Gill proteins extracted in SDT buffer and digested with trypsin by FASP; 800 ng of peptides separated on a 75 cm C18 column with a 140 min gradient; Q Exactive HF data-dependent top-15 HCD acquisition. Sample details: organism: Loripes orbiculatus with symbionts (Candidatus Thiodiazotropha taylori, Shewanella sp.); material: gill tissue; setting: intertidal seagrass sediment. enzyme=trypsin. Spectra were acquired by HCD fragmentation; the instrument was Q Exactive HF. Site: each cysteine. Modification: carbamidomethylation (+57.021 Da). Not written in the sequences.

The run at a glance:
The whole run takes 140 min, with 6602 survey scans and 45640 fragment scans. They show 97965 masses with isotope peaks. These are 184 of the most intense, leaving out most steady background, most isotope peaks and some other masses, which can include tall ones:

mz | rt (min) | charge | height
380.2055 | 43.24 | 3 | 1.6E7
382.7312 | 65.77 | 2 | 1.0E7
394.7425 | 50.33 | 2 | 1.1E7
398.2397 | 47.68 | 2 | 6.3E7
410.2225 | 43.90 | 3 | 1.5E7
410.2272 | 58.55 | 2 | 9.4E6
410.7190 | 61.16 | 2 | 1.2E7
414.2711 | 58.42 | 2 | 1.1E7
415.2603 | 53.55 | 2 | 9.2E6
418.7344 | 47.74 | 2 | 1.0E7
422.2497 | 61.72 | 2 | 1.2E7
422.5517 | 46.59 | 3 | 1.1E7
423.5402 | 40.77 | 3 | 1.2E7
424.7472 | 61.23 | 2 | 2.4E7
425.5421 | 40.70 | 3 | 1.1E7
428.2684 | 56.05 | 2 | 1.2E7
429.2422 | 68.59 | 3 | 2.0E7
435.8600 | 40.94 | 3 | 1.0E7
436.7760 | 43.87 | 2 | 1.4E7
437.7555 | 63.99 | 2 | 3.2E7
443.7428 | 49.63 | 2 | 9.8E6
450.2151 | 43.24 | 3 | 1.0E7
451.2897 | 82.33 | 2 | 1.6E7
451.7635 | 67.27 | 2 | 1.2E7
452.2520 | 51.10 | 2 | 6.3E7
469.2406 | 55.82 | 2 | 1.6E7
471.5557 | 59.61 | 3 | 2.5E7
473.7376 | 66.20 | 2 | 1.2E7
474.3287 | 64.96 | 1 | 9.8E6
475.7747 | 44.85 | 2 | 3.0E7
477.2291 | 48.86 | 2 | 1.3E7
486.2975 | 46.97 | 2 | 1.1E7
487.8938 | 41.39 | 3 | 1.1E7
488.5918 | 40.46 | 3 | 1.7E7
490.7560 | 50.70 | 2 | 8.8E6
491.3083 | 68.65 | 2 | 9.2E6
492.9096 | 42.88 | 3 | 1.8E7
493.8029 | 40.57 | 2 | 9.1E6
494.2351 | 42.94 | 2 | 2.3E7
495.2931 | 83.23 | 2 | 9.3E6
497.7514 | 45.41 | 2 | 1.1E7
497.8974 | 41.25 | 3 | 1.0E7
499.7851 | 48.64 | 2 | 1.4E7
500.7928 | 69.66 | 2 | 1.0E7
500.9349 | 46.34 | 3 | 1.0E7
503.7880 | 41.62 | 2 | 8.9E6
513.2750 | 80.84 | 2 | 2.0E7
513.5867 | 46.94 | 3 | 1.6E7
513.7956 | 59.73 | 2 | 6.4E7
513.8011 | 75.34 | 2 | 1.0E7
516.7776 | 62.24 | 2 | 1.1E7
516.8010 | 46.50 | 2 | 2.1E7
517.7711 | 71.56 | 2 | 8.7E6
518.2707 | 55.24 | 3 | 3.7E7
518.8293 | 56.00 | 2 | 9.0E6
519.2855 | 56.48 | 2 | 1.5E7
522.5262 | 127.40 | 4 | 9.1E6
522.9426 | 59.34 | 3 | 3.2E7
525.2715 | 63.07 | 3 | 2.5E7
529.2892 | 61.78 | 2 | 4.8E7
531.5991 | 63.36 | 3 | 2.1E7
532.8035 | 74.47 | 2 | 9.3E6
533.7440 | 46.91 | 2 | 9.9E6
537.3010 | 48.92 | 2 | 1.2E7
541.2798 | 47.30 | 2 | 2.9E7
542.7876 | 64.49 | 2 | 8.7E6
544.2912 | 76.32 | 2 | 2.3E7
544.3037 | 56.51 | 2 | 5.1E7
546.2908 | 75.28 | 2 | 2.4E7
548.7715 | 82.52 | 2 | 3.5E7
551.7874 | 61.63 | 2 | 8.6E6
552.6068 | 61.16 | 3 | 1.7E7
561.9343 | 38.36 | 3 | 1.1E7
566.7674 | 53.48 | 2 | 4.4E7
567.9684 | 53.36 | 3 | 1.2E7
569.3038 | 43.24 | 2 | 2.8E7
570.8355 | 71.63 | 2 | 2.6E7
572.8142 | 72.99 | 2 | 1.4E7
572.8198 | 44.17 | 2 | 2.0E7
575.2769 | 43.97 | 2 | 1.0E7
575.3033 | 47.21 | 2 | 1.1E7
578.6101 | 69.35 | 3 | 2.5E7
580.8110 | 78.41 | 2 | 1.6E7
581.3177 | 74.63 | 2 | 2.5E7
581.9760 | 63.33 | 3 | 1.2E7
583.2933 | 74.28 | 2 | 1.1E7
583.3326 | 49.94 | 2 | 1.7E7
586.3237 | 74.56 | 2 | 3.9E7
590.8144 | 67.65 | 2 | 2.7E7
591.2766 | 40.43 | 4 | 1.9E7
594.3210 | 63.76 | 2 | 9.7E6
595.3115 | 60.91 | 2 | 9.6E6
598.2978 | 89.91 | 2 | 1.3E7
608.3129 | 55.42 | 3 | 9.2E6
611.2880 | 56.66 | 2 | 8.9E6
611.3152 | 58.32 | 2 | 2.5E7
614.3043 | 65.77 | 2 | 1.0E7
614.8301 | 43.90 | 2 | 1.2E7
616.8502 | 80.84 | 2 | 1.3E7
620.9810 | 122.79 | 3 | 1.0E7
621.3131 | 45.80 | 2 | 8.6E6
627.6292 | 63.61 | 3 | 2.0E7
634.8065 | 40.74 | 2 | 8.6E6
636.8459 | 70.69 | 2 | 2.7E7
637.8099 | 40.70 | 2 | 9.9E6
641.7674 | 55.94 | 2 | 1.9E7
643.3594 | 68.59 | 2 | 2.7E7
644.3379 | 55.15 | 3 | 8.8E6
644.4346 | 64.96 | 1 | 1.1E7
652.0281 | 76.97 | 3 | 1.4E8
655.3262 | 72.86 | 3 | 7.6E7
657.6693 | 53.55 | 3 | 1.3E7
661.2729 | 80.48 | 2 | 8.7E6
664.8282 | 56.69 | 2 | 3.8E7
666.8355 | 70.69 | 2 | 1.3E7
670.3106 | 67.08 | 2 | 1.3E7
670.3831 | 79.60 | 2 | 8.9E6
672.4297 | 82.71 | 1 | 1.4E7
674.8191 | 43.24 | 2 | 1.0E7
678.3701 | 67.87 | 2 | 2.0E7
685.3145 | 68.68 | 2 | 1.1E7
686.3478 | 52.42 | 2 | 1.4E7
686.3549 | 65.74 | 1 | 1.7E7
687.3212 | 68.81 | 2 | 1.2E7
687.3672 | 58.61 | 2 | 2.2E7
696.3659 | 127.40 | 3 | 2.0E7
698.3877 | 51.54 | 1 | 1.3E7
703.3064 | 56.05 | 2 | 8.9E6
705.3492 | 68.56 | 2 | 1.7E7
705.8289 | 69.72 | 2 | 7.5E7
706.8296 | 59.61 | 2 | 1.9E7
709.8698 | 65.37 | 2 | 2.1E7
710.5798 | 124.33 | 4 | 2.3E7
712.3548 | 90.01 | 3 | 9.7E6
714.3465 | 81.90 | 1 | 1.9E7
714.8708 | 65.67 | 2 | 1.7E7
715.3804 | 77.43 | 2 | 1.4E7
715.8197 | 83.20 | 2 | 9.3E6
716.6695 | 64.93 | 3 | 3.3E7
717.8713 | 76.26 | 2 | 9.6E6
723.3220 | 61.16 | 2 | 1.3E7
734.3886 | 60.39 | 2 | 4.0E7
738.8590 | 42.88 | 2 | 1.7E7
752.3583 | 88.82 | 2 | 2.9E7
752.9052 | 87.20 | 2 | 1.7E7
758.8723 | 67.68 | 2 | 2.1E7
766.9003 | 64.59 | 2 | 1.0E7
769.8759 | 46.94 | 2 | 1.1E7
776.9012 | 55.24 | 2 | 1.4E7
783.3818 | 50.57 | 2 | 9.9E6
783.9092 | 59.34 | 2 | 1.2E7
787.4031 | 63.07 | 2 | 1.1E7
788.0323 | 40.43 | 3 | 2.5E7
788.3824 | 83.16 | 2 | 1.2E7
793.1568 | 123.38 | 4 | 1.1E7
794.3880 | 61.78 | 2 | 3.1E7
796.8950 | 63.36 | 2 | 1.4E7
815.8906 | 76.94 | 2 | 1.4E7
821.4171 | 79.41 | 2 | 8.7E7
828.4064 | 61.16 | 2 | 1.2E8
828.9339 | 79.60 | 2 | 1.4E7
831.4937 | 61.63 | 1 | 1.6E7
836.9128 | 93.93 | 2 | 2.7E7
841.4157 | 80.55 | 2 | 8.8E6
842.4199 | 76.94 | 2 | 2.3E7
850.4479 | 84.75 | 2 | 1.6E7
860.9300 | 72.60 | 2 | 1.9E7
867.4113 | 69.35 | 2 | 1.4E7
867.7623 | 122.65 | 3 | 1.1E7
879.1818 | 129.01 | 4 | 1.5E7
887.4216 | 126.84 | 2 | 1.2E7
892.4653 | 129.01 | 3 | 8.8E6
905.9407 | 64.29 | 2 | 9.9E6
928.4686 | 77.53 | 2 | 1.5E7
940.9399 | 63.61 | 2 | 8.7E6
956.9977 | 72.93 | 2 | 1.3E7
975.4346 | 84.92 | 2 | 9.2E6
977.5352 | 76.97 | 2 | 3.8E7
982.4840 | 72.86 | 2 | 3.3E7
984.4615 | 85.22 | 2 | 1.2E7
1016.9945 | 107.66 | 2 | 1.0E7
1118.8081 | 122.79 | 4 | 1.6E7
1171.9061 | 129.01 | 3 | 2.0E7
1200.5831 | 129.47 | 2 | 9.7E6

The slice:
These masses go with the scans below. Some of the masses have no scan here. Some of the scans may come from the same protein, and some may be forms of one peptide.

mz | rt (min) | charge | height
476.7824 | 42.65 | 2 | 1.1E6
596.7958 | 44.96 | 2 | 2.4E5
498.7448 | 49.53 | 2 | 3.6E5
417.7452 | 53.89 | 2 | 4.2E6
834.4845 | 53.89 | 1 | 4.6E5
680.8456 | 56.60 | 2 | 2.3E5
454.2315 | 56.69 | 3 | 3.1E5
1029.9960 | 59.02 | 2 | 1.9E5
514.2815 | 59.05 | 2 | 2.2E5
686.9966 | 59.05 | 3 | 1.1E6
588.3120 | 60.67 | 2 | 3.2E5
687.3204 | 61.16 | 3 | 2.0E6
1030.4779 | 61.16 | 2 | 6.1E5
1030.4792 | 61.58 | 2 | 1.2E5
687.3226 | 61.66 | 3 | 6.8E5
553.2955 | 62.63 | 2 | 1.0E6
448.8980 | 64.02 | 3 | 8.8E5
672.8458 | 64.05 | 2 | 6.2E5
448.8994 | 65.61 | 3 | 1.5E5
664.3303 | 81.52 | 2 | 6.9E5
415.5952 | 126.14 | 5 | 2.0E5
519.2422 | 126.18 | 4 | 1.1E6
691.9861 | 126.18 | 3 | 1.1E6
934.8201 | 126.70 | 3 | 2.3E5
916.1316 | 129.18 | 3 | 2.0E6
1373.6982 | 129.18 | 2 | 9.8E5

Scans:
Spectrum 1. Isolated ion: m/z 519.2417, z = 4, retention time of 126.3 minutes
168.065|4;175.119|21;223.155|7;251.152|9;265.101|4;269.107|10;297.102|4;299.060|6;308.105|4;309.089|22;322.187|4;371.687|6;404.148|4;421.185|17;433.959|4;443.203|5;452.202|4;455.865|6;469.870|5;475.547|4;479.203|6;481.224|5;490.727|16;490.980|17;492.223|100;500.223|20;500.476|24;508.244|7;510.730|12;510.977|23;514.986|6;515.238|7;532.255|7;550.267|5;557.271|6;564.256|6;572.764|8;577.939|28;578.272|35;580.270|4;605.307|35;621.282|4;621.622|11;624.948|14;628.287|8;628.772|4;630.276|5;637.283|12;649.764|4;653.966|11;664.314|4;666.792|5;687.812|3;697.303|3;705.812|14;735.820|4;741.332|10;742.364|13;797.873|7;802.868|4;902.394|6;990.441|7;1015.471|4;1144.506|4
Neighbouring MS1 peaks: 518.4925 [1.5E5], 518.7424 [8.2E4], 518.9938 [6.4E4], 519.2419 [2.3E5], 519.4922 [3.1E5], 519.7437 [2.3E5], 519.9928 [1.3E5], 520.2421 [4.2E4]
Peptide: NPMHLAHEELCHIAMDR [99%]
Protein: sulfate adenylyltransferase (sat, A0A9E4KG97, Candidatus Thiodiazotropha)
Peak annotations: y1+ at 175.119, internal-HL-CO at 223.155, internal-HL at 251.152, internal-MH at 269.107, internal-HLA at 322.187, y6++ at 371.687, y3+ at 421.185, y16++++ at 490.727, y16++++ iso1 at 490.980, y4+ at 492.223, y8++ at 508.244, parent-NH3++++ at 514.986, parent-NH3++++ iso1 at 515.238, y13+++ at 532.255, y9-NH3++ at 564.256, y9++ at 572.764, y14+++ at 577.939, b10-NH3++ at 578.272, y5+ at 605.307, y15+++ at 621.622, y10-H2O++ at 628.287, y10-NH3++ at 628.772, y10++ at 637.283, y16+++ at 653.966, b6+ at 664.314, b11++ at 666.792, y11-NH3++ at 697.303, y11++ at 705.812, y12++ at 741.332, y6+ at 742.364, y13++ at 797.873, y7+ at 902.394, y8+ at 1015.471, y9+ at 1144.506

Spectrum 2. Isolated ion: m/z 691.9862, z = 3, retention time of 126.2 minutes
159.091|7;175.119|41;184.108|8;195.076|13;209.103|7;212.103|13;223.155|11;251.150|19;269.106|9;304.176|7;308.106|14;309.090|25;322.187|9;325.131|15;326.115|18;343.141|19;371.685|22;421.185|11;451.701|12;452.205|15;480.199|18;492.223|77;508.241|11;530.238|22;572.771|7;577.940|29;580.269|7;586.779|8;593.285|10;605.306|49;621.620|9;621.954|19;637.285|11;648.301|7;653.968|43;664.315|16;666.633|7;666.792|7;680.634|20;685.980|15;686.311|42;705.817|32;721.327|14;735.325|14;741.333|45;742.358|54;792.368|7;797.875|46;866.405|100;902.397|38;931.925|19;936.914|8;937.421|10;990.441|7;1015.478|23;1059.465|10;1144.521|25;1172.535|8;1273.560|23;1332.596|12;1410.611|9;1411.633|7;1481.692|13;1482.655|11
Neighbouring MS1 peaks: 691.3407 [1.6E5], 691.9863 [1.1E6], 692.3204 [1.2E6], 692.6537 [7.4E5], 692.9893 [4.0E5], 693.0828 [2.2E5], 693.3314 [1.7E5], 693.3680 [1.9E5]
Same neutral mass as scan 1, at another charge and at about the same time. The peaks in common include scan 1's y9+, y10++, y11++, y12++, y13++, y14+++, y15+++ and y16+++.
Peptide: NPMHLAHEELCHIAMDR [99%]
Protein: sulfate adenylyltransferase (sat, A0A9E4KG97, Candidatus Thiodiazotropha)
Peak annotations: y1+ at 175.119, a2+ at 184.108, b2-NH3+ at 195.076, internal-AH at 209.103, b2+ at 212.103, internal-HL-CO at 223.155, internal-HL at 251.150, internal-MH at 269.106, internal-HLA at 322.187, b3-H2O+ at 325.131, b3-NH3+ at 326.115, b3+ at 343.141, y6++ at 371.685, y3+ at 421.185, y7++ at 451.701, a4+ at 452.205, b4+ at 480.199, y4+ at 492.223, y8++ at 508.241, b9++ at 530.238, y14+++ at 577.940, b10++ at 586.779, b5+ at 593.285, y5+ at 605.306, y15+++ at 621.620, y15+++ iso1 at 621.954, y10++ at 637.285, y16+++ at 653.968, b6+ at 664.315, b11++ at 666.792, parent-H2O+++ at 685.980, parent-NH3+++ at 686.311, y11++ at 705.817, b12++ at 735.325, y12++ at 741.333, y6+ at 742.358, y13++ at 797.875, y14++ at 866.405, y7+ at 902.397, y15++ at 931.925, y8+ at 1015.478, b9+ at 1059.465, y9+ at 1144.521, y10+ at 1273.560, y11+ at 1410.611

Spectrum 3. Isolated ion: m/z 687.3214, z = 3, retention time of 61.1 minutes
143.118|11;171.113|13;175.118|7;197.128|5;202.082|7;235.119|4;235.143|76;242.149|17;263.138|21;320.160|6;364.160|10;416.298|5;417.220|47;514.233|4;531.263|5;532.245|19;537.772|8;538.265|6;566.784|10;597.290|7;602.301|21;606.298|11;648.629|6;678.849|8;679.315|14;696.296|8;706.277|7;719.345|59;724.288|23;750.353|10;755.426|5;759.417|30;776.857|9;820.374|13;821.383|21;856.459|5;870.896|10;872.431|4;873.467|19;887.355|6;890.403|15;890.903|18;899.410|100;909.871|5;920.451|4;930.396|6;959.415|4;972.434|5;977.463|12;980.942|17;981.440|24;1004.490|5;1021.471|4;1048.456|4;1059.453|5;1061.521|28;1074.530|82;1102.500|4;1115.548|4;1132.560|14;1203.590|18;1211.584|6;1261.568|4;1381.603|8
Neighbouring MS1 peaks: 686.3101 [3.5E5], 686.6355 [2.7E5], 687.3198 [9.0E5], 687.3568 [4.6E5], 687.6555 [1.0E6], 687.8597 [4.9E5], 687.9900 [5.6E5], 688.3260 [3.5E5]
Peptide: VYGTSDPEHPGVAAFN[+0.9840]GQGR [98%]
Protein: sulfate adenylyltransferase (sat, A0A9E4KG97, Candidatus Thiodiazotropha)
Peak annotations: internal-VA-CO at 143.118, internal-VA at 171.113, y1+ at 175.118, internal-HP at 235.119, a2+ at 235.143, internal-VAA at 242.149, b2+ at 263.138, b3+ at 320.160, internal-PEH at 364.160, y4+ at 417.220, y5+ at 532.245, y11++ at 537.772, y12++ at 606.298, y6+ at 679.315, y14++ at 719.345, y7+ at 750.353, y15++ at 776.857, y16++ at 820.374, y8+ at 821.383, y17++ at 870.896, y18-H2O++ at 890.403, y18-NH3++ at 890.903, y18++ at 899.410, y9+ at 920.451, y19-NH3++ at 972.434, y19++ at 980.942, y19++ iso1 at 981.440, y11+ at 1074.530, y12+ at 1211.584

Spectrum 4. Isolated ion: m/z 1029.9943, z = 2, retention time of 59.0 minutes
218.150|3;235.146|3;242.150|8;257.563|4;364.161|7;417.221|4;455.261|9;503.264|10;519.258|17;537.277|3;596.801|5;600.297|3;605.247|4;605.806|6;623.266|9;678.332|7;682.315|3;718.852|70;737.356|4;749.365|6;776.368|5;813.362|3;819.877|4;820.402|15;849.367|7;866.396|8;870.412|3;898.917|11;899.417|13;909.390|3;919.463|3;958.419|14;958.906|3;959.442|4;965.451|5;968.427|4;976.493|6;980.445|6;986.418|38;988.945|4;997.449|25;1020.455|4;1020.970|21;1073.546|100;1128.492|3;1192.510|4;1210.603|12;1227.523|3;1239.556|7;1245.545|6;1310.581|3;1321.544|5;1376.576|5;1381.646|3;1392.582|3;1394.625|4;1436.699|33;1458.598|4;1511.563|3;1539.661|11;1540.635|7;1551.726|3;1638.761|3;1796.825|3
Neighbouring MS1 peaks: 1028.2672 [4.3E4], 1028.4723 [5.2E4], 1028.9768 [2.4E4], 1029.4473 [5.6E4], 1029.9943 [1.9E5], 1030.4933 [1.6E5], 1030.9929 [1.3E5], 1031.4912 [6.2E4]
Against scan 3, the neutral mass is about 0.97 Da lighter. The peaks in common include that scan's y4+. Moved by the same mass, divided by the ion's charge: scan 3's y6+ to 678.332, y8+ to 820.402, y9+ to 919.463, y11+ to 1073.546, y11++ to 537.277.
Peptide: VYGTSDPEHPGVAAFNGQGR [90%]
Protein: sulfate adenylyltransferase (sat, A0A9E4KG97, Candidatus Thiodiazotropha)
Peak annotations: a2+ at 235.146, internal-PEH at 364.161, y4+ at 417.221, y11++ at 537.277, b6-H2O+ at 605.247, y12++ at 605.806, b6+ at 623.266, y6+ at 678.332, b14-H2O++ at 682.315, y14++ at 718.852, y7+ at 749.365, y15++ at 776.368, b16-NH3++ at 813.362, y16++ at 819.877, y8+ at 820.402, b8+ at 849.367, y17++ at 870.412, y18++ at 898.917, y18++ iso1 at 899.417, y9+ at 919.463, a9+ at 958.419, y10+ at 976.493, y19++ at 980.445, b9+ at 986.418, parent-H2O++ at 1020.970, y11+ at 1073.546, y12+ at 1210.603, b12+ at 1239.556, b14+ at 1381.646, y14+ at 1436.699, y15+ at 1551.726, y16+ at 1638.761, y18+ at 1796.825
Apparently also in the isolation window: AAVAGETHEYTDMYPGM[+15.9949]AK, 2+, precursor 1029.45. Ions: y2+ at 218.150, b3+ at 242.150, y5+ at 519.258, b7+ at 600.297, b8+ at 737.356, b9+ at 866.396, y11+ at 1321.544, b13+ at 1376.576, y12+ at 1458.598

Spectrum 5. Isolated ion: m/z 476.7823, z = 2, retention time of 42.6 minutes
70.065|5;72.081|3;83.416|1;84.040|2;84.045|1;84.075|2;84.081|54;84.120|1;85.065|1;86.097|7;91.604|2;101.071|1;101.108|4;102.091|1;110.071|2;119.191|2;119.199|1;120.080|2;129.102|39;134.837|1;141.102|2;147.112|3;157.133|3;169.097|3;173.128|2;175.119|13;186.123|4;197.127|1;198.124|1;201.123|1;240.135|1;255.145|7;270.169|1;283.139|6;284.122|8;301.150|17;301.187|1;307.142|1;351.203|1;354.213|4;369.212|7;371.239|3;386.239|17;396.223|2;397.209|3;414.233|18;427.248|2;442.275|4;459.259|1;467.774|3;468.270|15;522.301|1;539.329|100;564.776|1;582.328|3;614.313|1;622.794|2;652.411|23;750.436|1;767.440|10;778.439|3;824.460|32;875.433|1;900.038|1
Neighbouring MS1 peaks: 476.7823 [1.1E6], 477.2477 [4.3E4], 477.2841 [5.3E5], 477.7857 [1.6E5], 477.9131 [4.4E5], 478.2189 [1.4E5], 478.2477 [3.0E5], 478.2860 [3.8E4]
Peptide: KGDIPAPVR [99%]
Protein: sulfate adenylyltransferase (sat, A0A9E4KG97, Candidatus Thiodiazotropha)
Peak annotations: immonium P at 70.065, immonium V at 72.081, immonium K-NH3 at 84.081, immonium L/I at 86.097, a1+ at 101.108, b2-NH3+ at 169.097, y1+ at 175.119, b2+ at 186.123, internal-PV at 197.127, y5++ at 270.169, b3-H2O+ at 283.139, b3-NH3+ at 284.122, b3+ at 301.150, y3-NH3+ at 354.213, y3+ at 371.239, a4+ at 386.239, b4-H2O+ at 396.223, b4-NH3+ at 397.209, b4+ at 414.233, y4+ at 442.275, parent-H2O++ at 467.774, parent-NH3++ at 468.270, y5-NH3+ at 522.301, y5+ at 539.329, b6+ at 582.328, y6+ at 652.411, y7+ at 767.440, b8+ at 778.439, y8+ at 824.460

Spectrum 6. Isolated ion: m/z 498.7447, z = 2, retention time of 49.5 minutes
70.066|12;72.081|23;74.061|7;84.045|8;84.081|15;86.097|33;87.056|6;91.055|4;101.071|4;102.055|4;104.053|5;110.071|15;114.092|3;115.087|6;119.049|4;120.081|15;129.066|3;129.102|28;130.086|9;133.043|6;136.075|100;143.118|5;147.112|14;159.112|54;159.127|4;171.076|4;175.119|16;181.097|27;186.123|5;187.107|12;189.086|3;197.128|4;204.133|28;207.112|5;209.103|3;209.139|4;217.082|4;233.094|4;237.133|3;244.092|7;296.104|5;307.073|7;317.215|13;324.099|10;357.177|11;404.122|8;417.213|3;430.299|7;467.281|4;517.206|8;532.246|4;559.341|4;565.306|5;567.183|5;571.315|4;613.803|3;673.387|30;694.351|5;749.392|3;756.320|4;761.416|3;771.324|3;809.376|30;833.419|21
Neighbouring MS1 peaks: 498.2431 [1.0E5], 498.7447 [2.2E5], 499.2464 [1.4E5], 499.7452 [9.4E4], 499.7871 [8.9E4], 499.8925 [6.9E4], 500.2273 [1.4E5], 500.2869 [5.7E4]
Peptide: YCNEIIGK [99%]
Protein: (Fe-S)-binding protein (KME65_05875, A0A944QU19, Candidatus Thiodiazotropha)
Peak annotations: immonium E-H2O at 84.045, immonium K-NH3 at 84.081, immonium L/I at 86.097, immonium N at 87.056, immonium E at 102.055, y1-H2O+ at 129.102, y1-NH3+ at 130.086, immonium C(cam) at 133.043, immonium Y at 136.075, y1+ at 147.112, y2-H2O+ at 186.123, y2-NH3+ at 187.107, y2+ at 204.133, internal-NE at 244.092, a2+ at 296.104, y3+ at 317.215, b2+ at 324.099, internal-NEI at 357.177, internal-CNE at 404.122, y7++ at 417.213, y4+ at 430.299, internal-CNEI at 517.206, y5+ at 559.341, b4+ at 567.183, y6+ at 673.387, y7+ at 833.419

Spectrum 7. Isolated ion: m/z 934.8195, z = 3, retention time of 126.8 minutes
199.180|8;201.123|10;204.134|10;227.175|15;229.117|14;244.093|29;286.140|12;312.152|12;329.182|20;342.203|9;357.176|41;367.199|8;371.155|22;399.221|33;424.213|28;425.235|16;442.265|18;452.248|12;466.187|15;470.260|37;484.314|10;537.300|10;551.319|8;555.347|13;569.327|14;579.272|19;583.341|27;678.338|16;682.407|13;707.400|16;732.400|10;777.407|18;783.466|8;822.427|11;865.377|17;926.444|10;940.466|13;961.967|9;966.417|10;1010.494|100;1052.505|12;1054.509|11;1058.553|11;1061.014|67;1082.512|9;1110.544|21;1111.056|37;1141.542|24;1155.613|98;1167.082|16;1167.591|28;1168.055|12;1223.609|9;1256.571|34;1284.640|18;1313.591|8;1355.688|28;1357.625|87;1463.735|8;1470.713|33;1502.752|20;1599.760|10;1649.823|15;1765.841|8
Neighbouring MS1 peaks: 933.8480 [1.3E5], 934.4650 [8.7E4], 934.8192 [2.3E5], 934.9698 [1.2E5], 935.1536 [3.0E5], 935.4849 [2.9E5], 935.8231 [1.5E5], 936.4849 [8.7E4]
Peptide: GADILLVTPSADFFAEPHVDGLIGYGK [99%]
Protein: (Fe-S)-binding protein (KME65_05875, A0A944QU19, Candidatus Thiodiazotropha)
Peak annotations: internal-IL-CO at 199.180, internal-VT at 201.123, y2+ at 204.134, internal-IL at 227.175, internal-DI at 229.117, b3+ at 244.093, internal-TPS at 286.140, a4+ at 329.182, internal-DIL at 342.203, b4+ at 357.176, y3+ at 367.199, internal-PSAD at 371.155, internal-DGLI at 399.221, y4+ at 424.213, a5+ at 442.265, b5-H2O+ at 452.248, b5+ at 470.260, y5+ at 537.300, a6+ at 555.347, b6+ at 583.341, y13++ at 678.338, b7+ at 682.407, y7+ at 707.400, b8+ at 783.466, y8+ at 822.427, y18++ at 961.967, y19++ at 1010.494, y20-NH3++ at 1052.505, y10+ at 1058.553, y20++ at 1061.014, y21++ at 1110.544, y11+ at 1155.613, y22++ at 1167.082, y22++ iso1 at 1167.591, y23++ at 1223.609, y12+ at 1284.640, y13+ at 1355.688, y14+ at 1502.752, y15+ at 1649.823

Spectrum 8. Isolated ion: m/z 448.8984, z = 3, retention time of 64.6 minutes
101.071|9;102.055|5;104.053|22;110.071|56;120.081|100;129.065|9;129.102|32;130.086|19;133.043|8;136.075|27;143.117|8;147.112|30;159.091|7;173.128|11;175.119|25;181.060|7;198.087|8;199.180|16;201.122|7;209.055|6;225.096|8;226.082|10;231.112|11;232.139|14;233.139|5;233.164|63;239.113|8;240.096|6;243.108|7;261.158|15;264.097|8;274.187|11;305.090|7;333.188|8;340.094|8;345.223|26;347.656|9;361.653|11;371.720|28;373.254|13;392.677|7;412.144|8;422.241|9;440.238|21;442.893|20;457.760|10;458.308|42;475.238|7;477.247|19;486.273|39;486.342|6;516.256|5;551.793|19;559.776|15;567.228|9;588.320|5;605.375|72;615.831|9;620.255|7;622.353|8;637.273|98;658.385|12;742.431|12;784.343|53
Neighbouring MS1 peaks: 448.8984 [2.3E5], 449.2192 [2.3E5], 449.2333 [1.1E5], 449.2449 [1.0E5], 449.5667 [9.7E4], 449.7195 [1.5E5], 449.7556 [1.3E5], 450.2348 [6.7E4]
Peptide: QNMGATHFIIGR [99%]
Protein: sulfate adenylyltransferase (sat, A0A9E4KG97, Candidatus Thiodiazotropha)
Peak annotations: a1+ at 101.071, immonium M at 104.053, immonium H at 110.071, immonium F at 120.081, internal-GA at 129.065, y1+ at 175.119, b2-H2O+ at 225.096, b2-NH3+ at 226.082, y2+ at 232.139, internal-FI-CO at 233.164, internal-TH at 239.113, b2+ at 243.108, internal-FI at 261.158, y3+ at 345.223, b7-H2O++ at 361.653, y6++ at 371.720, y7++ at 422.241, parent-H2O+++ at 442.893, y8++ at 457.760, y4+ at 458.308, y9++ at 486.273, y10++ at 551.793, y5+ at 605.375, y6+ at 742.431

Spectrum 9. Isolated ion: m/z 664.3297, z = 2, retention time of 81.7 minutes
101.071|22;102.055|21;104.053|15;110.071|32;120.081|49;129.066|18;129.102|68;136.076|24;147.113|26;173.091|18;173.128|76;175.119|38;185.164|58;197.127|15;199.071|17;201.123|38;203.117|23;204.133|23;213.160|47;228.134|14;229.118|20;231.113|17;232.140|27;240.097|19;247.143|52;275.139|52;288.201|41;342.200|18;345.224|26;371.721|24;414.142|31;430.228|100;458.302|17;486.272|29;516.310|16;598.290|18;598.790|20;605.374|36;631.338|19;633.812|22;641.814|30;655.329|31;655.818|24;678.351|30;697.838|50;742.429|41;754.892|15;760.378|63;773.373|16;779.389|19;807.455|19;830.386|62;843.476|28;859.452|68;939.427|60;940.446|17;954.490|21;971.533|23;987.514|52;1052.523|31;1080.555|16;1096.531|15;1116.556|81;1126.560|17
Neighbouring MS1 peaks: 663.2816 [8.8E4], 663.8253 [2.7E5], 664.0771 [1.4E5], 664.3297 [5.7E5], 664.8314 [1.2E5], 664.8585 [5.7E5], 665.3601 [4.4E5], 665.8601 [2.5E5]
Compared with scan 8, this peptide measures about 17.03 Da lighter. The peaks in common include that scan's y1+, y2+, y3+, y4+, y5+, y6+, y6++ and y9++.
Peptide: [-17.0265]-QNMGATHFIIGR [90%]
Protein: sulfate adenylyltransferase (sat, A0A9E4KG97, Candidatus Thiodiazotropha)
Peak annotations: immonium Q at 101.071, immonium M at 104.053, immonium H at 110.071, immonium F at 120.081, y1+ at 175.119, y2+ at 232.140, y3+ at 345.224, y6++ at 371.721, b4+ at 414.142, y4+ at 458.302, y9++ at 486.272, y5+ at 605.374, parent-H2O++ at 655.329, parent-NH3++ at 655.818, y6+ at 742.429, y7+ at 843.476, y9+ at 971.533, b10+ at 1096.531

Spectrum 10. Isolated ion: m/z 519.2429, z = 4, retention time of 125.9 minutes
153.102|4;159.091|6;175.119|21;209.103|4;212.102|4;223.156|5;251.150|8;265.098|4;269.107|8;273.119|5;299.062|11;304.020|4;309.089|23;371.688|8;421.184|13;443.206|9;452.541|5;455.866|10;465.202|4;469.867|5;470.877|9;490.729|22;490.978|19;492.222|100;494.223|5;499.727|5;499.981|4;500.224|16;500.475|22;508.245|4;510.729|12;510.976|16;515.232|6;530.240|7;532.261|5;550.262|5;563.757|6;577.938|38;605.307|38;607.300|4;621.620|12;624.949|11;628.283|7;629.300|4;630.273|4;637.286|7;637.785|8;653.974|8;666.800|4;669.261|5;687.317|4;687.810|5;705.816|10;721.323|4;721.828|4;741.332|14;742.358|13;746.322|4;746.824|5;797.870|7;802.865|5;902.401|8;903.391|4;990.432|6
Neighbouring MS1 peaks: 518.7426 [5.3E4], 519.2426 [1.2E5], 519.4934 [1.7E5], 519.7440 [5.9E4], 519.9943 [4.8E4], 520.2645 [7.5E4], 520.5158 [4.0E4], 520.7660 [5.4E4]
Same precursor as scan 1 and at about the same time. The peaks in common include scan 1's y11++, y12++, y13++, y13+++, y14+++, y15+++, y16+++ and y16++++.
Peptide: NPMHLAHEELCHIAMDR [99%]
Protein: sulfate adenylyltransferase (sat, A0A9E4KG97, Candidatus Thiodiazotropha)
Peak annotations: y1+ at 175.119, internal-AH at 209.103, b2+ at 212.102, internal-HL-CO at 223.156, internal-HL at 251.150, internal-MH at 269.107, y2-NH3+ at 273.119, y6++ at 371.688, y3+ at 421.184, y11+++ at 470.877, y16++++ at 490.729, y16++++ iso1 at 490.978, y4+ at 492.222, y8-NH3++ at 499.727, y8++ at 508.245, b9++ at 530.240, y13+++ at 532.261, y9-H2O++ at 563.757, y14+++ at 577.938, y5+ at 605.307, y15+++ at 621.620, y10-H2O++ at 628.283, y10++ at 637.286, y10++ iso1 at 637.785, y16+++ at 653.974, b11++ at 666.800, y11++ at 705.816, y12++ at 741.332, y6+ at 742.358, y13++ at 797.870, y7+ at 902.401

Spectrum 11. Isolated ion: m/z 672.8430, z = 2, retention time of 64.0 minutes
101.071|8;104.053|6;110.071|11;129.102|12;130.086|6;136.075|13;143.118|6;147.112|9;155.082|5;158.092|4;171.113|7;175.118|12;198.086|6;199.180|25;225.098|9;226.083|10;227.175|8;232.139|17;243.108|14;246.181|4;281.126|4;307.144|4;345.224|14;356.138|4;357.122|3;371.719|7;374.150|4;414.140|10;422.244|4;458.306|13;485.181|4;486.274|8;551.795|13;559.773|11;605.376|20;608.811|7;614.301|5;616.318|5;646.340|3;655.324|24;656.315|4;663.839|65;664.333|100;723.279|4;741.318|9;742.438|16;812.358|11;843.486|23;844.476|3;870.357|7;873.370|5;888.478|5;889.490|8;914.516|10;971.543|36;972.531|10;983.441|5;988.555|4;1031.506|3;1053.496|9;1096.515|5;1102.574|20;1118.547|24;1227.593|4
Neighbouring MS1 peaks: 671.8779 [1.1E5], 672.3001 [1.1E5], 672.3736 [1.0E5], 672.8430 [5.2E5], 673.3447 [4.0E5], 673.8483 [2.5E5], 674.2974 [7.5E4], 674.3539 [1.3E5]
Same neutral mass as scan 8, at another charge. Shared peaks include scan 8's y3+, y4+, y5+, y6+, y6++, y7++, y9++ and y10++.
Peptide: QNMGATHFIIGR [90%]
Protein: sulfate adenylyltransferase (sat, A0A9E4KG97, Candidatus Thiodiazotropha)
Peak annotations: a1+ at 101.071, immonium M at 104.053, immonium H at 110.071, internal-IG-CO at 143.118, y1-NH3+ at 158.092, internal-IG at 171.113, y1+ at 175.118, internal-II-CO at 199.180, b2-H2O+ at 225.098, b2-NH3+ at 226.083, internal-II at 227.175, y2+ at 232.139, b2+ at 243.108, y3+ at 345.224, b3-H2O+ at 356.138, b3-NH3+ at 357.122, y6++ at 371.719, b3+ at 374.150, b4-NH3+ at 414.140, y7++ at 422.244, y4+ at 458.306, b5-NH3+ at 485.181, y9++ at 486.274, y10++ at 551.795, y5+ at 605.376, y11++ at 608.811, parent-H2O++ at 663.839, parent-NH3++ at 664.333, b7-NH3+ at 723.279, y6+ at 742.438, y7+ at 843.486, b8-NH3+ at 870.357, y8+ at 914.516, y9+ at 971.543, b9-NH3+ at 983.441, b10-NH3+ at 1096.515, y10+ at 1102.574

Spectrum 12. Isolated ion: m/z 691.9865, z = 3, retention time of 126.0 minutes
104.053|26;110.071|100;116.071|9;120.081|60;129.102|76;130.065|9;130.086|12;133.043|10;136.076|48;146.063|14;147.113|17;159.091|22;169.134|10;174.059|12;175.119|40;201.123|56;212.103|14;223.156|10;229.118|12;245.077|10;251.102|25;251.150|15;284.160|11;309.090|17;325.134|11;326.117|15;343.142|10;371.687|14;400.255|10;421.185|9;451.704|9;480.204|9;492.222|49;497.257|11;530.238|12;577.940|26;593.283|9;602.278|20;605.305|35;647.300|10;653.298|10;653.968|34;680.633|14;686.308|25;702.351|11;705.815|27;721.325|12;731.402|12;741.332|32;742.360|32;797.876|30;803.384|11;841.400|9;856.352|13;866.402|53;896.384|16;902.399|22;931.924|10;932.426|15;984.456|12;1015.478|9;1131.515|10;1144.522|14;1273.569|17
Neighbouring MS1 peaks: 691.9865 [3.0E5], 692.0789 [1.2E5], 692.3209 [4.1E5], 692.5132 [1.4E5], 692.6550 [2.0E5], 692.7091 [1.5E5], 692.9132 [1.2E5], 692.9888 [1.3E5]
The same neutral mass as scan 1, in a different charge state and at about the same time. Recurring here: scan 1's y7+, y8+, y9+, y11++, y12++, y13++, y14+++ and y16+++.
Peptide: NPMHLAHEELCHIAMDR [99%]
Protein: sulfate adenylyltransferase (sat, A0A9E4KG97, Candidatus Thiodiazotropha)
Peak annotations: immonium M at 104.053, immonium H at 110.071, immonium C(cam) at 133.043, y1+ at 175.119, b2+ at 212.103, internal-HL-CO at 223.156, internal-HL at 251.150, b3-H2O+ at 325.134, b3-NH3+ at 326.117, b3+ at 343.142, y6++ at 371.687, y3+ at 421.185, y7++ at 451.704, b4+ at 480.204, y4+ at 492.222, b9++ at 530.238, y14+++ at 577.940, b5+ at 593.283, y5+ at 605.305, b6-NH3+ at 647.300, y16+++ at 653.968, parent-NH3+++ at 686.308, y11++ at 705.815, y12++ at 741.332, y6+ at 742.360, y13++ at 797.876, y14++ at 866.402, y7+ at 902.399, y15++ at 931.924, y15++ iso1 at 932.426, y8+ at 1015.478, y9+ at 1144.522, y10+ at 1273.569

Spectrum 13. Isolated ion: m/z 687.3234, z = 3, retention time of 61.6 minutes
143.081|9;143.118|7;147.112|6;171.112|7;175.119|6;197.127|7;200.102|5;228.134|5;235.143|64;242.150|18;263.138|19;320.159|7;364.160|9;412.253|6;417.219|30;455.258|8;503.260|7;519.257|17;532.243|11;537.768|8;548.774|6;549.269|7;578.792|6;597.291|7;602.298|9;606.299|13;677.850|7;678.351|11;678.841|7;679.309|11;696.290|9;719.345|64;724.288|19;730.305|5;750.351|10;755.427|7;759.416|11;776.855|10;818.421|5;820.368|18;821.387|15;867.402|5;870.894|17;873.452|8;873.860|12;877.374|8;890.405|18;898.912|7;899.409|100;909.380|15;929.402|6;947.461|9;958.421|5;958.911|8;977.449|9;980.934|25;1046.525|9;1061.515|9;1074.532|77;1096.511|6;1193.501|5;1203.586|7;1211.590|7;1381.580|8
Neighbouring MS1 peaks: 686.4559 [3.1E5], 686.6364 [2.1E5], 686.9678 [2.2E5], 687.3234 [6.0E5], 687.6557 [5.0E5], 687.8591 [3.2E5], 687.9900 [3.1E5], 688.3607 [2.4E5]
The same precursor as scan 3 and at about the same time. The peaks in common include that scan's y12+, y12++, y14++, y15++, y16++, y17++, y18++ and y19++.
Peptide: VYGTSDPEHPGVAAFN[+0.9840]GQGR [99%]
Protein: sulfate adenylyltransferase (sat, A0A9E4KG97, Candidatus Thiodiazotropha)
Peak annotations: internal-AA at 143.081, internal-VA-CO at 143.118, internal-VA at 171.112, y1+ at 175.119, internal-GVA at 228.134, a2+ at 235.143, internal-VAA at 242.150, b2+ at 263.138, b3+ at 320.159, internal-PEH at 364.160, y4+ at 417.219, y5+ at 532.243, y11++ at 537.768, y12++ at 606.299, y6+ at 679.309, y14++ at 719.345, y7+ at 750.351, y15++ at 776.855, y16++ at 820.368, y8+ at 821.387, y17++ at 870.894, y18-H2O++ at 890.405, y18++ at 899.409, y19++ at 980.934, y11+ at 1074.532, y12+ at 1211.590

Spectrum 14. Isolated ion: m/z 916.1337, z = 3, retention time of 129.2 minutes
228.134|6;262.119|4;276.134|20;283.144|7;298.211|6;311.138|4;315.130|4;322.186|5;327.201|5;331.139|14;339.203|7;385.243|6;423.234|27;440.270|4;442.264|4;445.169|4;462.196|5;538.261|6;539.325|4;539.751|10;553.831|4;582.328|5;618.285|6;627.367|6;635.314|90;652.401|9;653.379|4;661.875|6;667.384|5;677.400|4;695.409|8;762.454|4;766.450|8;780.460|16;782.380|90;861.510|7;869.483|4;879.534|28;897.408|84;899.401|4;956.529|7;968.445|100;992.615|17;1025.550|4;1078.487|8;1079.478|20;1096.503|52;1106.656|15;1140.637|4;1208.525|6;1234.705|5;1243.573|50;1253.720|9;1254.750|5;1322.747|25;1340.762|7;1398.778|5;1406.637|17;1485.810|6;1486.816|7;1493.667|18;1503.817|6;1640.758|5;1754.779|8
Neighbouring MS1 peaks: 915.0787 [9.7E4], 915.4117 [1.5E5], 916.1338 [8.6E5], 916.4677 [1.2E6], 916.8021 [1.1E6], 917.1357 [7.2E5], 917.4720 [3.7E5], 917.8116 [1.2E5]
Peptide: IALSGPIQVLNFSYFQADFPDTFR [99%]
Protein: sulfate adenylyltransferase (sat, A0A9E4KG97, Candidatus Thiodiazotropha)
Peak annotations: internal-QV at 228.134, internal-NF at 262.119, internal-FQ at 276.134, internal-YF-CO at 283.144, b3+ at 298.211, internal-YF at 311.138, internal-QAD at 315.130, y2+ at 322.186, internal-VLN at 327.201, internal-PIQ at 339.203, b4+ at 385.243, y3+ at 423.234, b5+ at 442.264, internal-FQAD at 462.196, y4+ at 538.261, y9-H2O++ at 539.751, y5-NH3+ at 618.285, y5+ at 635.314, b7+ at 652.401, b8-H2O+ at 762.454, b8+ at 780.460, y6+ at 782.380, b9-H2O+ at 861.510, b9+ at 879.534, y7+ at 897.408, y8+ at 968.445, b10+ at 992.615, y9-H2O+ at 1078.487, y9-NH3+ at 1079.478, y9+ at 1096.503, b11+ at 1106.656, y10+ at 1243.573, b12+ at 1253.720, b13-H2O+ at 1322.747, b13+ at 1340.762, y11+ at 1406.637, b14-H2O+ at 1485.810, b14-H2O+ iso1 at 1486.816, y12+ at 1493.667, b14+ at 1503.817, y14+ at 1754.779

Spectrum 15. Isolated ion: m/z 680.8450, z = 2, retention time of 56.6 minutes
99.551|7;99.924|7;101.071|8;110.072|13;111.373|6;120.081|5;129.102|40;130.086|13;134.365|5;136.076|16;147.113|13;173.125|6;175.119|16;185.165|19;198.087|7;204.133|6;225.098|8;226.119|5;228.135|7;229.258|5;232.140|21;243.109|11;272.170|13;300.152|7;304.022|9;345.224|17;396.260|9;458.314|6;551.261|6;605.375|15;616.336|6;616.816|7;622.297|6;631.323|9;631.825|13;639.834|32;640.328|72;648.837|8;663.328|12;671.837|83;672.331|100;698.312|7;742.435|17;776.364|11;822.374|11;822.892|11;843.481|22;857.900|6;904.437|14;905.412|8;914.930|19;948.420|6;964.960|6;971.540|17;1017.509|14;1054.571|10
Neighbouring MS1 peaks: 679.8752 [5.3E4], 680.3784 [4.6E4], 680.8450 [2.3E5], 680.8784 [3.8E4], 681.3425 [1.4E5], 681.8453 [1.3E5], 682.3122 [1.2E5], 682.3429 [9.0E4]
Compared with scan 8, the neutral mass is about 16.00 Da heavier. Shared peaks include scan 8's b2+, y1+, y2+, y3+, y4+, y5+ and y6+.
Peptide: QNM[+15.9949]GATHFIIGR [99%]
Protein: sulfate adenylyltransferase (sat, A0A9E4KG97, Candidatus Thiodiazotropha)
Peak annotations: a1+ at 101.071, immonium H at 110.072, immonium F at 120.081, y1+ at 175.119, b2-H2O+ at 225.098, y2+ at 232.140, b2+ at 243.109, y3+ at 345.224, y4+ at 458.314, y5+ at 605.375, y11++ at 616.816, parent-H2O++ at 671.837, parent-NH3++ at 672.331, y6+ at 742.435, y7+ at 843.481, y9+ at 971.540, y10-CH4SO+ at 1054.571

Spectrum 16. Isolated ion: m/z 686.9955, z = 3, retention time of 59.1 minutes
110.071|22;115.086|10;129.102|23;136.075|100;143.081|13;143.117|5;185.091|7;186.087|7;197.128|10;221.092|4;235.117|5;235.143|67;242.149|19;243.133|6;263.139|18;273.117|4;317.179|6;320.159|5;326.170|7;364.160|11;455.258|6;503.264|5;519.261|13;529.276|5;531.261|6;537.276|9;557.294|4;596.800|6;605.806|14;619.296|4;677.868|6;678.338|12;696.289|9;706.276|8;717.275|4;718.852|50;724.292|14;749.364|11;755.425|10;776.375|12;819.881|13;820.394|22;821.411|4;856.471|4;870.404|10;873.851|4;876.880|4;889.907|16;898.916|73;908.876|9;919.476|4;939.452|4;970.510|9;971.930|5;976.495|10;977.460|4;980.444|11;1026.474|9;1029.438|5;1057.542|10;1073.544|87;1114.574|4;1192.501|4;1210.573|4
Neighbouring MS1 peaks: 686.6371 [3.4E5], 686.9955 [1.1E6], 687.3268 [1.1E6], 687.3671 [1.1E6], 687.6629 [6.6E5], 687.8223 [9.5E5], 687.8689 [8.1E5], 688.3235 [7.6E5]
The same neutral mass as scan 4, at another charge and at about the same time. The peaks in common include scan 4's y11+, y11++, y12++, y14++, y16++, y17++, y18++ and y19++.
Peptide: VYGTSDPEHPGVAAFNGQGR [99%]
Protein: sulfate adenylyltransferase (sat, A0A9E4KG97, Candidatus Thiodiazotropha)
Peak annotations: immonium H at 110.071, immonium Y at 136.075, internal-GQ at 186.087, internal-YG at 221.092, internal-HP at 235.117, a2+ at 235.143, b2+ at 263.139, b3+ at 320.159, internal-PEH at 364.160, y5+ at 531.261, y11++ at 537.276, y12++ at 605.806, y14++ at 718.852, y7+ at 749.364, y16++ at 819.881, y17++ at 870.404, y18-H2O++ at 889.907, y18++ at 898.916, y9+ at 919.476, y19-NH3++ at 971.930, y10+ at 976.495, y19++ at 980.444, y11+ at 1073.544
Apparently also in the isolation window: AAVAGETHEYTDMYPGM[+15.9949]AK, 3+, precursor 686.64. Ions: b2+ at 143.081, b3+ at 242.149, y5+ at 519.261, y9+ at 1029.438, y10+ at 1192.501

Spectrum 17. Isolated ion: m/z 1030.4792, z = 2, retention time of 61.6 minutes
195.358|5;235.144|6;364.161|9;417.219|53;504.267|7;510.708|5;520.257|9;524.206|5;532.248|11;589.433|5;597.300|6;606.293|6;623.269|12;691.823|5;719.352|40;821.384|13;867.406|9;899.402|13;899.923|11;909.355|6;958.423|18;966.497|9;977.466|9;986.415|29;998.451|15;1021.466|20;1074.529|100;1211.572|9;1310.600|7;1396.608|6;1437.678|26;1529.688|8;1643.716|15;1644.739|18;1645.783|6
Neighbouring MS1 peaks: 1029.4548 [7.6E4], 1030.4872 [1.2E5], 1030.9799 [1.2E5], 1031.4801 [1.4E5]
Same neutral mass as scan 3, in a different charge state and at about the same time. The peaks in common include that scan's y4+, y5+, y8+, y11+, y12+, y12++, y14++ and y18++.
Peptide: VYGTSDPEHPGVAAFN[+0.9840]GQGR [90%]
Protein: sulfate adenylyltransferase (sat, A0A9E4KG97, Candidatus Thiodiazotropha)
Peak annotations: a2+ at 235.144, internal-PEH at 364.161, y4+ at 417.219, y5+ at 532.248, y12++ at 606.293, b6+ at 623.269, y14++ at 719.352, y8+ at 821.384, y18++ at 899.402, a9+ at 958.423, y10+ at 977.466, b9+ at 986.415, parent-H2O++ at 1021.466, y11+ at 1074.529, y12+ at 1211.572, b13+ at 1310.600, y14+ at 1437.678, b16+ at 1643.716

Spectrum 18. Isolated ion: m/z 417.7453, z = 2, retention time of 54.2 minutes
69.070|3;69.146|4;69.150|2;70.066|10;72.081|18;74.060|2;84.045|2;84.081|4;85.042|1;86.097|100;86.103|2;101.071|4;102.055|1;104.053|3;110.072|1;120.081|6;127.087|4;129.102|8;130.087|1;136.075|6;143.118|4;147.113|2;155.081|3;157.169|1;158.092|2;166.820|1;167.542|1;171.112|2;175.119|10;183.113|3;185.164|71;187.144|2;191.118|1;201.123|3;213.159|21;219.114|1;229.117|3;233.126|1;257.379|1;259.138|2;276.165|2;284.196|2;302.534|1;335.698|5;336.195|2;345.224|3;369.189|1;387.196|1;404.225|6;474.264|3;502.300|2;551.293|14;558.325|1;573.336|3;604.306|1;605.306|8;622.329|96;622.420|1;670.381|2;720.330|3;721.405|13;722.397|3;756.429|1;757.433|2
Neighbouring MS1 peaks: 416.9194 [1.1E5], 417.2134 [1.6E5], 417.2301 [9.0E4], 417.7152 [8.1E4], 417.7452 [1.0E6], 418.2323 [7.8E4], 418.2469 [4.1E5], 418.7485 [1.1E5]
Peptide: IVAFQTR [99%]
Protein: sulfate adenylyltransferase (sat, A0A9E4KG97, Candidatus Thiodiazotropha)
Peak annotations: immonium V at 72.081, immonium T at 74.060, immonium Q-NH3 at 84.045, immonium L/I at 86.097, immonium Q at 101.071, immonium F at 120.081, internal-VA-CO at 143.118, y1-NH3+ at 158.092, internal-VA at 171.112, y1+ at 175.119, a2+ at 185.164, internal-AF-CO at 191.118, b2+ at 213.159, internal-AF at 219.114, y2-NH3+ at 259.138, y2+ at 276.165, b3+ at 284.196, y3-NH3+ at 387.196, y3+ at 404.225, y4+ at 551.293, y5-NH3+ at 605.306, y5+ at 622.329, y6+ at 721.405

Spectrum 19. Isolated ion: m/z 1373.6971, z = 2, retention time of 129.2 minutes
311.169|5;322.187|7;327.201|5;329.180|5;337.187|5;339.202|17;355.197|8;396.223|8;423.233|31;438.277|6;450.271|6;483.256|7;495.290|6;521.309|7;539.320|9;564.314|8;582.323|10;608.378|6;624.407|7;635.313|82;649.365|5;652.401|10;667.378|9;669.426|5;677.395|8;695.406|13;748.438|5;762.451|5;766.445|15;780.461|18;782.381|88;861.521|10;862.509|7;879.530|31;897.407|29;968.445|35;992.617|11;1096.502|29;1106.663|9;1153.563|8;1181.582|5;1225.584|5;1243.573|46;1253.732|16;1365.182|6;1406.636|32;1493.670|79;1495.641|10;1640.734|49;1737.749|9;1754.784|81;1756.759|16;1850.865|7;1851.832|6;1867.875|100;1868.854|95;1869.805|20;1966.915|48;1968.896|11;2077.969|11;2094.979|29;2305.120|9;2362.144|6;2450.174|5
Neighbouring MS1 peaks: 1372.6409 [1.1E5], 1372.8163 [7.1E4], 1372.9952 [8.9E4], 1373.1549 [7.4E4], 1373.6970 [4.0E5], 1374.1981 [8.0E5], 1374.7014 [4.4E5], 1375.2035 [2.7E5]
Same neutral mass as scan 14, in a different charge state and at about the same time. Shared peaks include scan 14's y6+, y7+, y8+, y9+, y10+, y11+, y12+ and y14+.
Peptide: IALSGPIQVLNFSYFQADFPDTFR [99%]
Protein: sulfate adenylyltransferase (sat, A0A9E4KG97, Candidatus Thiodiazotropha)
Peak annotations: y2+ at 322.187, internal-VLN at 327.201, internal-ALSG at 329.180, internal-PIQ at 339.202, internal-LSGP at 355.197, internal-GPIQ at 396.223, y3+ at 423.233, b6-H2O+ at 521.309, b6+ at 539.320, a7+ at 624.407, y5+ at 635.313, b7+ at 652.401, b8-H2O+ at 762.451, b8+ at 780.461, y6+ at 782.381, b9-H2O+ at 861.521, b9-NH3+ at 862.509, b9+ at 879.530, y7+ at 897.407, y8+ at 968.445, b10+ at 992.617, y9+ at 1096.502, b11+ at 1106.663, y20++ at 1181.582, y10+ at 1243.573, b12+ at 1253.732, parent-NH3++ at 1365.182, y11+ at 1406.636, y12+ at 1493.670, y13+ at 1640.734, y14-NH3+ at 1737.749, y14+ at 1754.784, y15+ at 1867.875, y16+ at 1966.915, y17-NH3+ at 2077.969, y17+ at 2094.979, y19+ at 2305.120, y20+ at 2362.144

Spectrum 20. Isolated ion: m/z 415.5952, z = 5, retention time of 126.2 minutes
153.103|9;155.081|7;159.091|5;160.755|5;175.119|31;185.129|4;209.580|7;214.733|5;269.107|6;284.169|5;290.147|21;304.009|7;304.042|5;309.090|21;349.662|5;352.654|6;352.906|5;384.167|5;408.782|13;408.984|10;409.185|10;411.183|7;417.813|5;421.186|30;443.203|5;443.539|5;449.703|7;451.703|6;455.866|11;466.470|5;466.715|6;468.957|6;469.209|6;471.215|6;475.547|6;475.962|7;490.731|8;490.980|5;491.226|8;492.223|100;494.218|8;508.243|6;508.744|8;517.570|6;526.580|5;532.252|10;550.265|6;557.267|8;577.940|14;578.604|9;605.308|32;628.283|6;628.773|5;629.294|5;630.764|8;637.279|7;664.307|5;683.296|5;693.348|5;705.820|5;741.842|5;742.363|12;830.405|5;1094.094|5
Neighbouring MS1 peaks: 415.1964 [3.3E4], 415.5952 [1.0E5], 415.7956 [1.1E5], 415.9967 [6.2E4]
Same neutral mass as scan 1, in a different charge state and at about the same time. Recurring here: scan 1's y3+, y4+, y5+, y6+, y8++, y11++, y13+++ and y14+++.
Peptide: NPMHLAHEELCHIAMDR [99%]
Protein: sulfate adenylyltransferase (sat, A0A9E4KG97, Candidatus Thiodiazotropha)
Peak annotations: y1+ at 175.119, internal-LA at 185.129, internal-MH at 269.107, y2+ at 290.147, internal-LCH at 411.183, y3+ at 421.186, y7++ at 451.703, y4+ at 492.223, y8++ at 508.243, y13+++ at 532.252, y14+++ at 577.940, y5+ at 605.308, y10-H2O++ at 628.283, y10-NH3++ at 628.773, y11++ at 705.820, y6+ at 742.363

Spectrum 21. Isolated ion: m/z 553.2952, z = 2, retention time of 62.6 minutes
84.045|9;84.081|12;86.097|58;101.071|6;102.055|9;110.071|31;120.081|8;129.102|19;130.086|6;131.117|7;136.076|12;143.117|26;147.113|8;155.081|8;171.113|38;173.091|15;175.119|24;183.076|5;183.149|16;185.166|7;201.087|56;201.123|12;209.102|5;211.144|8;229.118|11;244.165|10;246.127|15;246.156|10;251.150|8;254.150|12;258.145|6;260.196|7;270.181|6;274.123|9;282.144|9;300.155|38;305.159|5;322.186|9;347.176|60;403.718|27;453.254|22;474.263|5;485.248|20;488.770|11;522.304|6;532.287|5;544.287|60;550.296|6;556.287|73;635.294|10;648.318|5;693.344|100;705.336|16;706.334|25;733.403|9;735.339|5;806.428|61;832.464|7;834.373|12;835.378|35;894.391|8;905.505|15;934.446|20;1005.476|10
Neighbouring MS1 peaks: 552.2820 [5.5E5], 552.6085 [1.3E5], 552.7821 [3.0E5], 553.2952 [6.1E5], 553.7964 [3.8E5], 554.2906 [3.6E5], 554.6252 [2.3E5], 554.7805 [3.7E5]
Peptide: EAVLHAYFR [99%]
Protein: sulfate adenylyltransferase (sat, A0A9E4KG97, Candidatus Thiodiazotropha)
Peak annotations: immonium E-H2O at 84.045, immonium L/I at 86.097, a1+ at 102.055, immonium H at 110.071, immonium F at 120.081, immonium Y at 136.076, a2+ at 173.091, y1+ at 175.119, b2-H2O+ at 183.076, b2+ at 201.087, internal-HA at 209.102, internal-LH at 251.150, b3-H2O+ at 282.144, b3+ at 300.155, y2-NH3+ at 305.159, y2+ at 322.186, y5++ at 347.176, y6++ at 403.718, y7++ at 453.254, y3+ at 485.248, y8++ at 488.770, a5+ at 522.304, b5-H2O+ at 532.287, parent-H2O++ at 544.287, b5+ at 550.296, y4+ at 556.287, y5+ at 693.344, y6+ at 806.428, y7+ at 905.505
Apparently also in the isolation window: VAVEACVEAR, 2+, precursor 552.28. Ions: b2+ at 171.113, y2+ at 246.156, b3+ at 270.181, y4+ at 474.263, y6+ at 705.336, y7+ at 834.373

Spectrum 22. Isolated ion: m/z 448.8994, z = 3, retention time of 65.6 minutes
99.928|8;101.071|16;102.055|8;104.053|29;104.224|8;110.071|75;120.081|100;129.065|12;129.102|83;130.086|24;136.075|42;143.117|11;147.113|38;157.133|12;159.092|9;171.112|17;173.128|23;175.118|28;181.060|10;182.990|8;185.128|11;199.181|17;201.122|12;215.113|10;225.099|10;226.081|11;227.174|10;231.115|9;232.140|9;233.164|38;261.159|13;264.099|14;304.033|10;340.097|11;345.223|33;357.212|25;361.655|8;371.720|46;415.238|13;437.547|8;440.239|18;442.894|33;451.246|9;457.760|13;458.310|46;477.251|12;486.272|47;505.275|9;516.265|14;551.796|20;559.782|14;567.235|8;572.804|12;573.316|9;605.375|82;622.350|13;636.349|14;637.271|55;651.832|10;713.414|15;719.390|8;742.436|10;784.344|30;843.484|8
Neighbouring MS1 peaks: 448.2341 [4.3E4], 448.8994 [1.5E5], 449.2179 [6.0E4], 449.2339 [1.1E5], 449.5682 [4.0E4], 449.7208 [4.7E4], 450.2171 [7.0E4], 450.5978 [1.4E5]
The same precursor as scan 8. Shared peaks include scan 8's y3+, y4+, y5+, y6+, y6++, y8++, y9++ and y10++.
Peptide: QNMGATHFIIGR [99%]
Protein: sulfate adenylyltransferase (sat, A0A9E4KG97, Candidatus Thiodiazotropha)
Peak annotations: a1+ at 101.071, immonium M at 104.053, immonium H at 110.071, immonium F at 120.081, internal-GA at 129.065, internal-IG-CO at 143.117, internal-IG at 171.112, y1+ at 175.118, internal-II-CO at 199.181, a2+ at 215.113, b2-H2O+ at 225.099, b2-NH3+ at 226.081, internal-II at 227.174, y2+ at 232.140, internal-FI-CO at 233.164, internal-FI at 261.159, y3+ at 345.223, b7-H2O++ at 361.655, y6++ at 371.720, parent-H2O+++ at 442.894, y8++ at 457.760, y4+ at 458.310, y9++ at 486.272, y10++ at 551.796, y5+ at 605.375, y6+ at 742.436, y7+ at 843.484

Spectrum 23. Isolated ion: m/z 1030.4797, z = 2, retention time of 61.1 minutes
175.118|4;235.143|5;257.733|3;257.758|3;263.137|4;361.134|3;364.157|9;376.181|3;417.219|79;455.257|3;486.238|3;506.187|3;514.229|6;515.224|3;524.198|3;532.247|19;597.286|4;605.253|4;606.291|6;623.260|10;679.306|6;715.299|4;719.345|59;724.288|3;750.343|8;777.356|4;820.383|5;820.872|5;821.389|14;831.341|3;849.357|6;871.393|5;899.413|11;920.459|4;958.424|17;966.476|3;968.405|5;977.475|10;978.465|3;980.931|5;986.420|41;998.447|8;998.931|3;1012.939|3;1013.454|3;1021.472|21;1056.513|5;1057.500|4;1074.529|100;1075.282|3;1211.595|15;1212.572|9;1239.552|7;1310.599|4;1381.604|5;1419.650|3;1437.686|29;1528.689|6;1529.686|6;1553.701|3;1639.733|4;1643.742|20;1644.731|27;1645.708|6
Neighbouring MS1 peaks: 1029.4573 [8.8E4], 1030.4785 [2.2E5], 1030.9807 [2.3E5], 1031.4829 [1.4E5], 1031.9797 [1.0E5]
The same precursor as scan 17 and at about the same time. Shared peaks include scan 17's y8+, y10+, y11+, y12+, y12++, y14+, y14++ and y18++.
Peptide: VYGTSDPEHPGVAAFN[+0.9840]GQGR [99%]
Protein: sulfate adenylyltransferase (sat, A0A9E4KG97, Candidatus Thiodiazotropha)
Peak annotations: y1+ at 175.118, a2+ at 235.143, b2+ at 263.137, internal-GTSD at 361.134, internal-PEH at 364.157, y4+ at 417.219, y5-NH3+ at 515.224, y5+ at 532.247, b6-H2O+ at 605.253, y12++ at 606.291, b6+ at 623.260, y6+ at 679.306, y14++ at 719.345, y7+ at 750.343, y16++ at 820.383, y8+ at 821.389, b8-H2O+ at 831.341, b8+ at 849.357, y18++ at 899.413, y9+ at 920.459, a9+ at 958.424, b9-H2O+ at 968.405, y10+ at 977.475, y19++ at 980.931, b9+ at 986.420, parent-H2O++ at 1021.472, y11-NH3+ at 1057.500, y11+ at 1074.529, y12+ at 1211.595, b12+ at 1239.552, b13+ at 1310.599, y14-H2O+ at 1419.650, y14+ at 1437.686, b15+ at 1528.689, b15+ iso1 at 1529.686, y16+ at 1639.733, b16+ at 1643.742

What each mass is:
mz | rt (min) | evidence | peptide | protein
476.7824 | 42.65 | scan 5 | KGDIPAPVR | sat
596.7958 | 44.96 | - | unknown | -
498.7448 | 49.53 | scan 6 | YCNEIIGK | (Fe-S)-binding protein (A0A944QU19)
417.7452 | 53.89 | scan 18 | IVAFQTR | sat
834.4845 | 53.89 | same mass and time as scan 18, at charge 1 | IVAFQTR | sat
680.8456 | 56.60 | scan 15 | QNM[+15.9949]GATHFIIGR | sat
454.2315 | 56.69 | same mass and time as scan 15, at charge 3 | QNM[+15.9949]GATHFIIGR | sat
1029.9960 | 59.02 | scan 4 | VYGTSDPEHPGVAAFNGQGR | sat
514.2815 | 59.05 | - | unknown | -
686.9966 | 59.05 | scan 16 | VYGTSDPEHPGVAAFNGQGR | sat
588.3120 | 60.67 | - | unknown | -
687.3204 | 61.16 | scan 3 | VYGTSDPEHPGVAAFN[+0.9840]GQGR | sat
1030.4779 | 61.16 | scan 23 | VYGTSDPEHPGVAAFN[+0.9840]GQGR | sat
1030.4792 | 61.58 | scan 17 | VYGTSDPEHPGVAAFN[+0.9840]GQGR | sat
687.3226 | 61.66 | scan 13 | VYGTSDPEHPGVAAFN[+0.9840]GQGR | sat
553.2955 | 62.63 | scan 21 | EAVLHAYFR | sat
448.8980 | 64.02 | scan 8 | QNMGATHFIIGR | sat
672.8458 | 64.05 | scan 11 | QNMGATHFIIGR | sat
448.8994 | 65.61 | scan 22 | QNMGATHFIIGR | sat
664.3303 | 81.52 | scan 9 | [-17.0265]-QNMGATHFIIGR | sat
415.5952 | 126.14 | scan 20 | NPMHLAHEELCHIAMDR | sat
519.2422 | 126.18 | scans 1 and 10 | NPMHLAHEELCHIAMDR | sat
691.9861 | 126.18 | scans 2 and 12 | NPMHLAHEELCHIAMDR | sat
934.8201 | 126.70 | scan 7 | GADILLVTPSADFFAEPHVDGLIGYGK | (Fe-S)-binding protein (A0A944QU19)
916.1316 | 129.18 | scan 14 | IALSGPIQVLNFSYFQADFPDTFR | sat
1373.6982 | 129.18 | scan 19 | IALSGPIQVLNFSYFQADFPDTFR | sat

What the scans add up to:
- Scans 1, 2, 3, 4, 5, 8, 9, 10, 11, 12, 13, 14, 15, 16, 17, 18, 19, 20, 21, 22 and 23: 7 peptides of sulfate adenylyltransferase (sat, A0A9E4KG97, Candidatus Thiodiazotropha). These scans cover residues 49-92, 109-132, 149-157 and 190-210 of its 309 residues.
- Scans 6 and 7: 2 peptides of (Fe-S)-binding protein (KME65_05875, A0A944QU19, Candidatus Thiodiazotropha). These scans cover residues 181-188 and 230-256 of its 513 residues.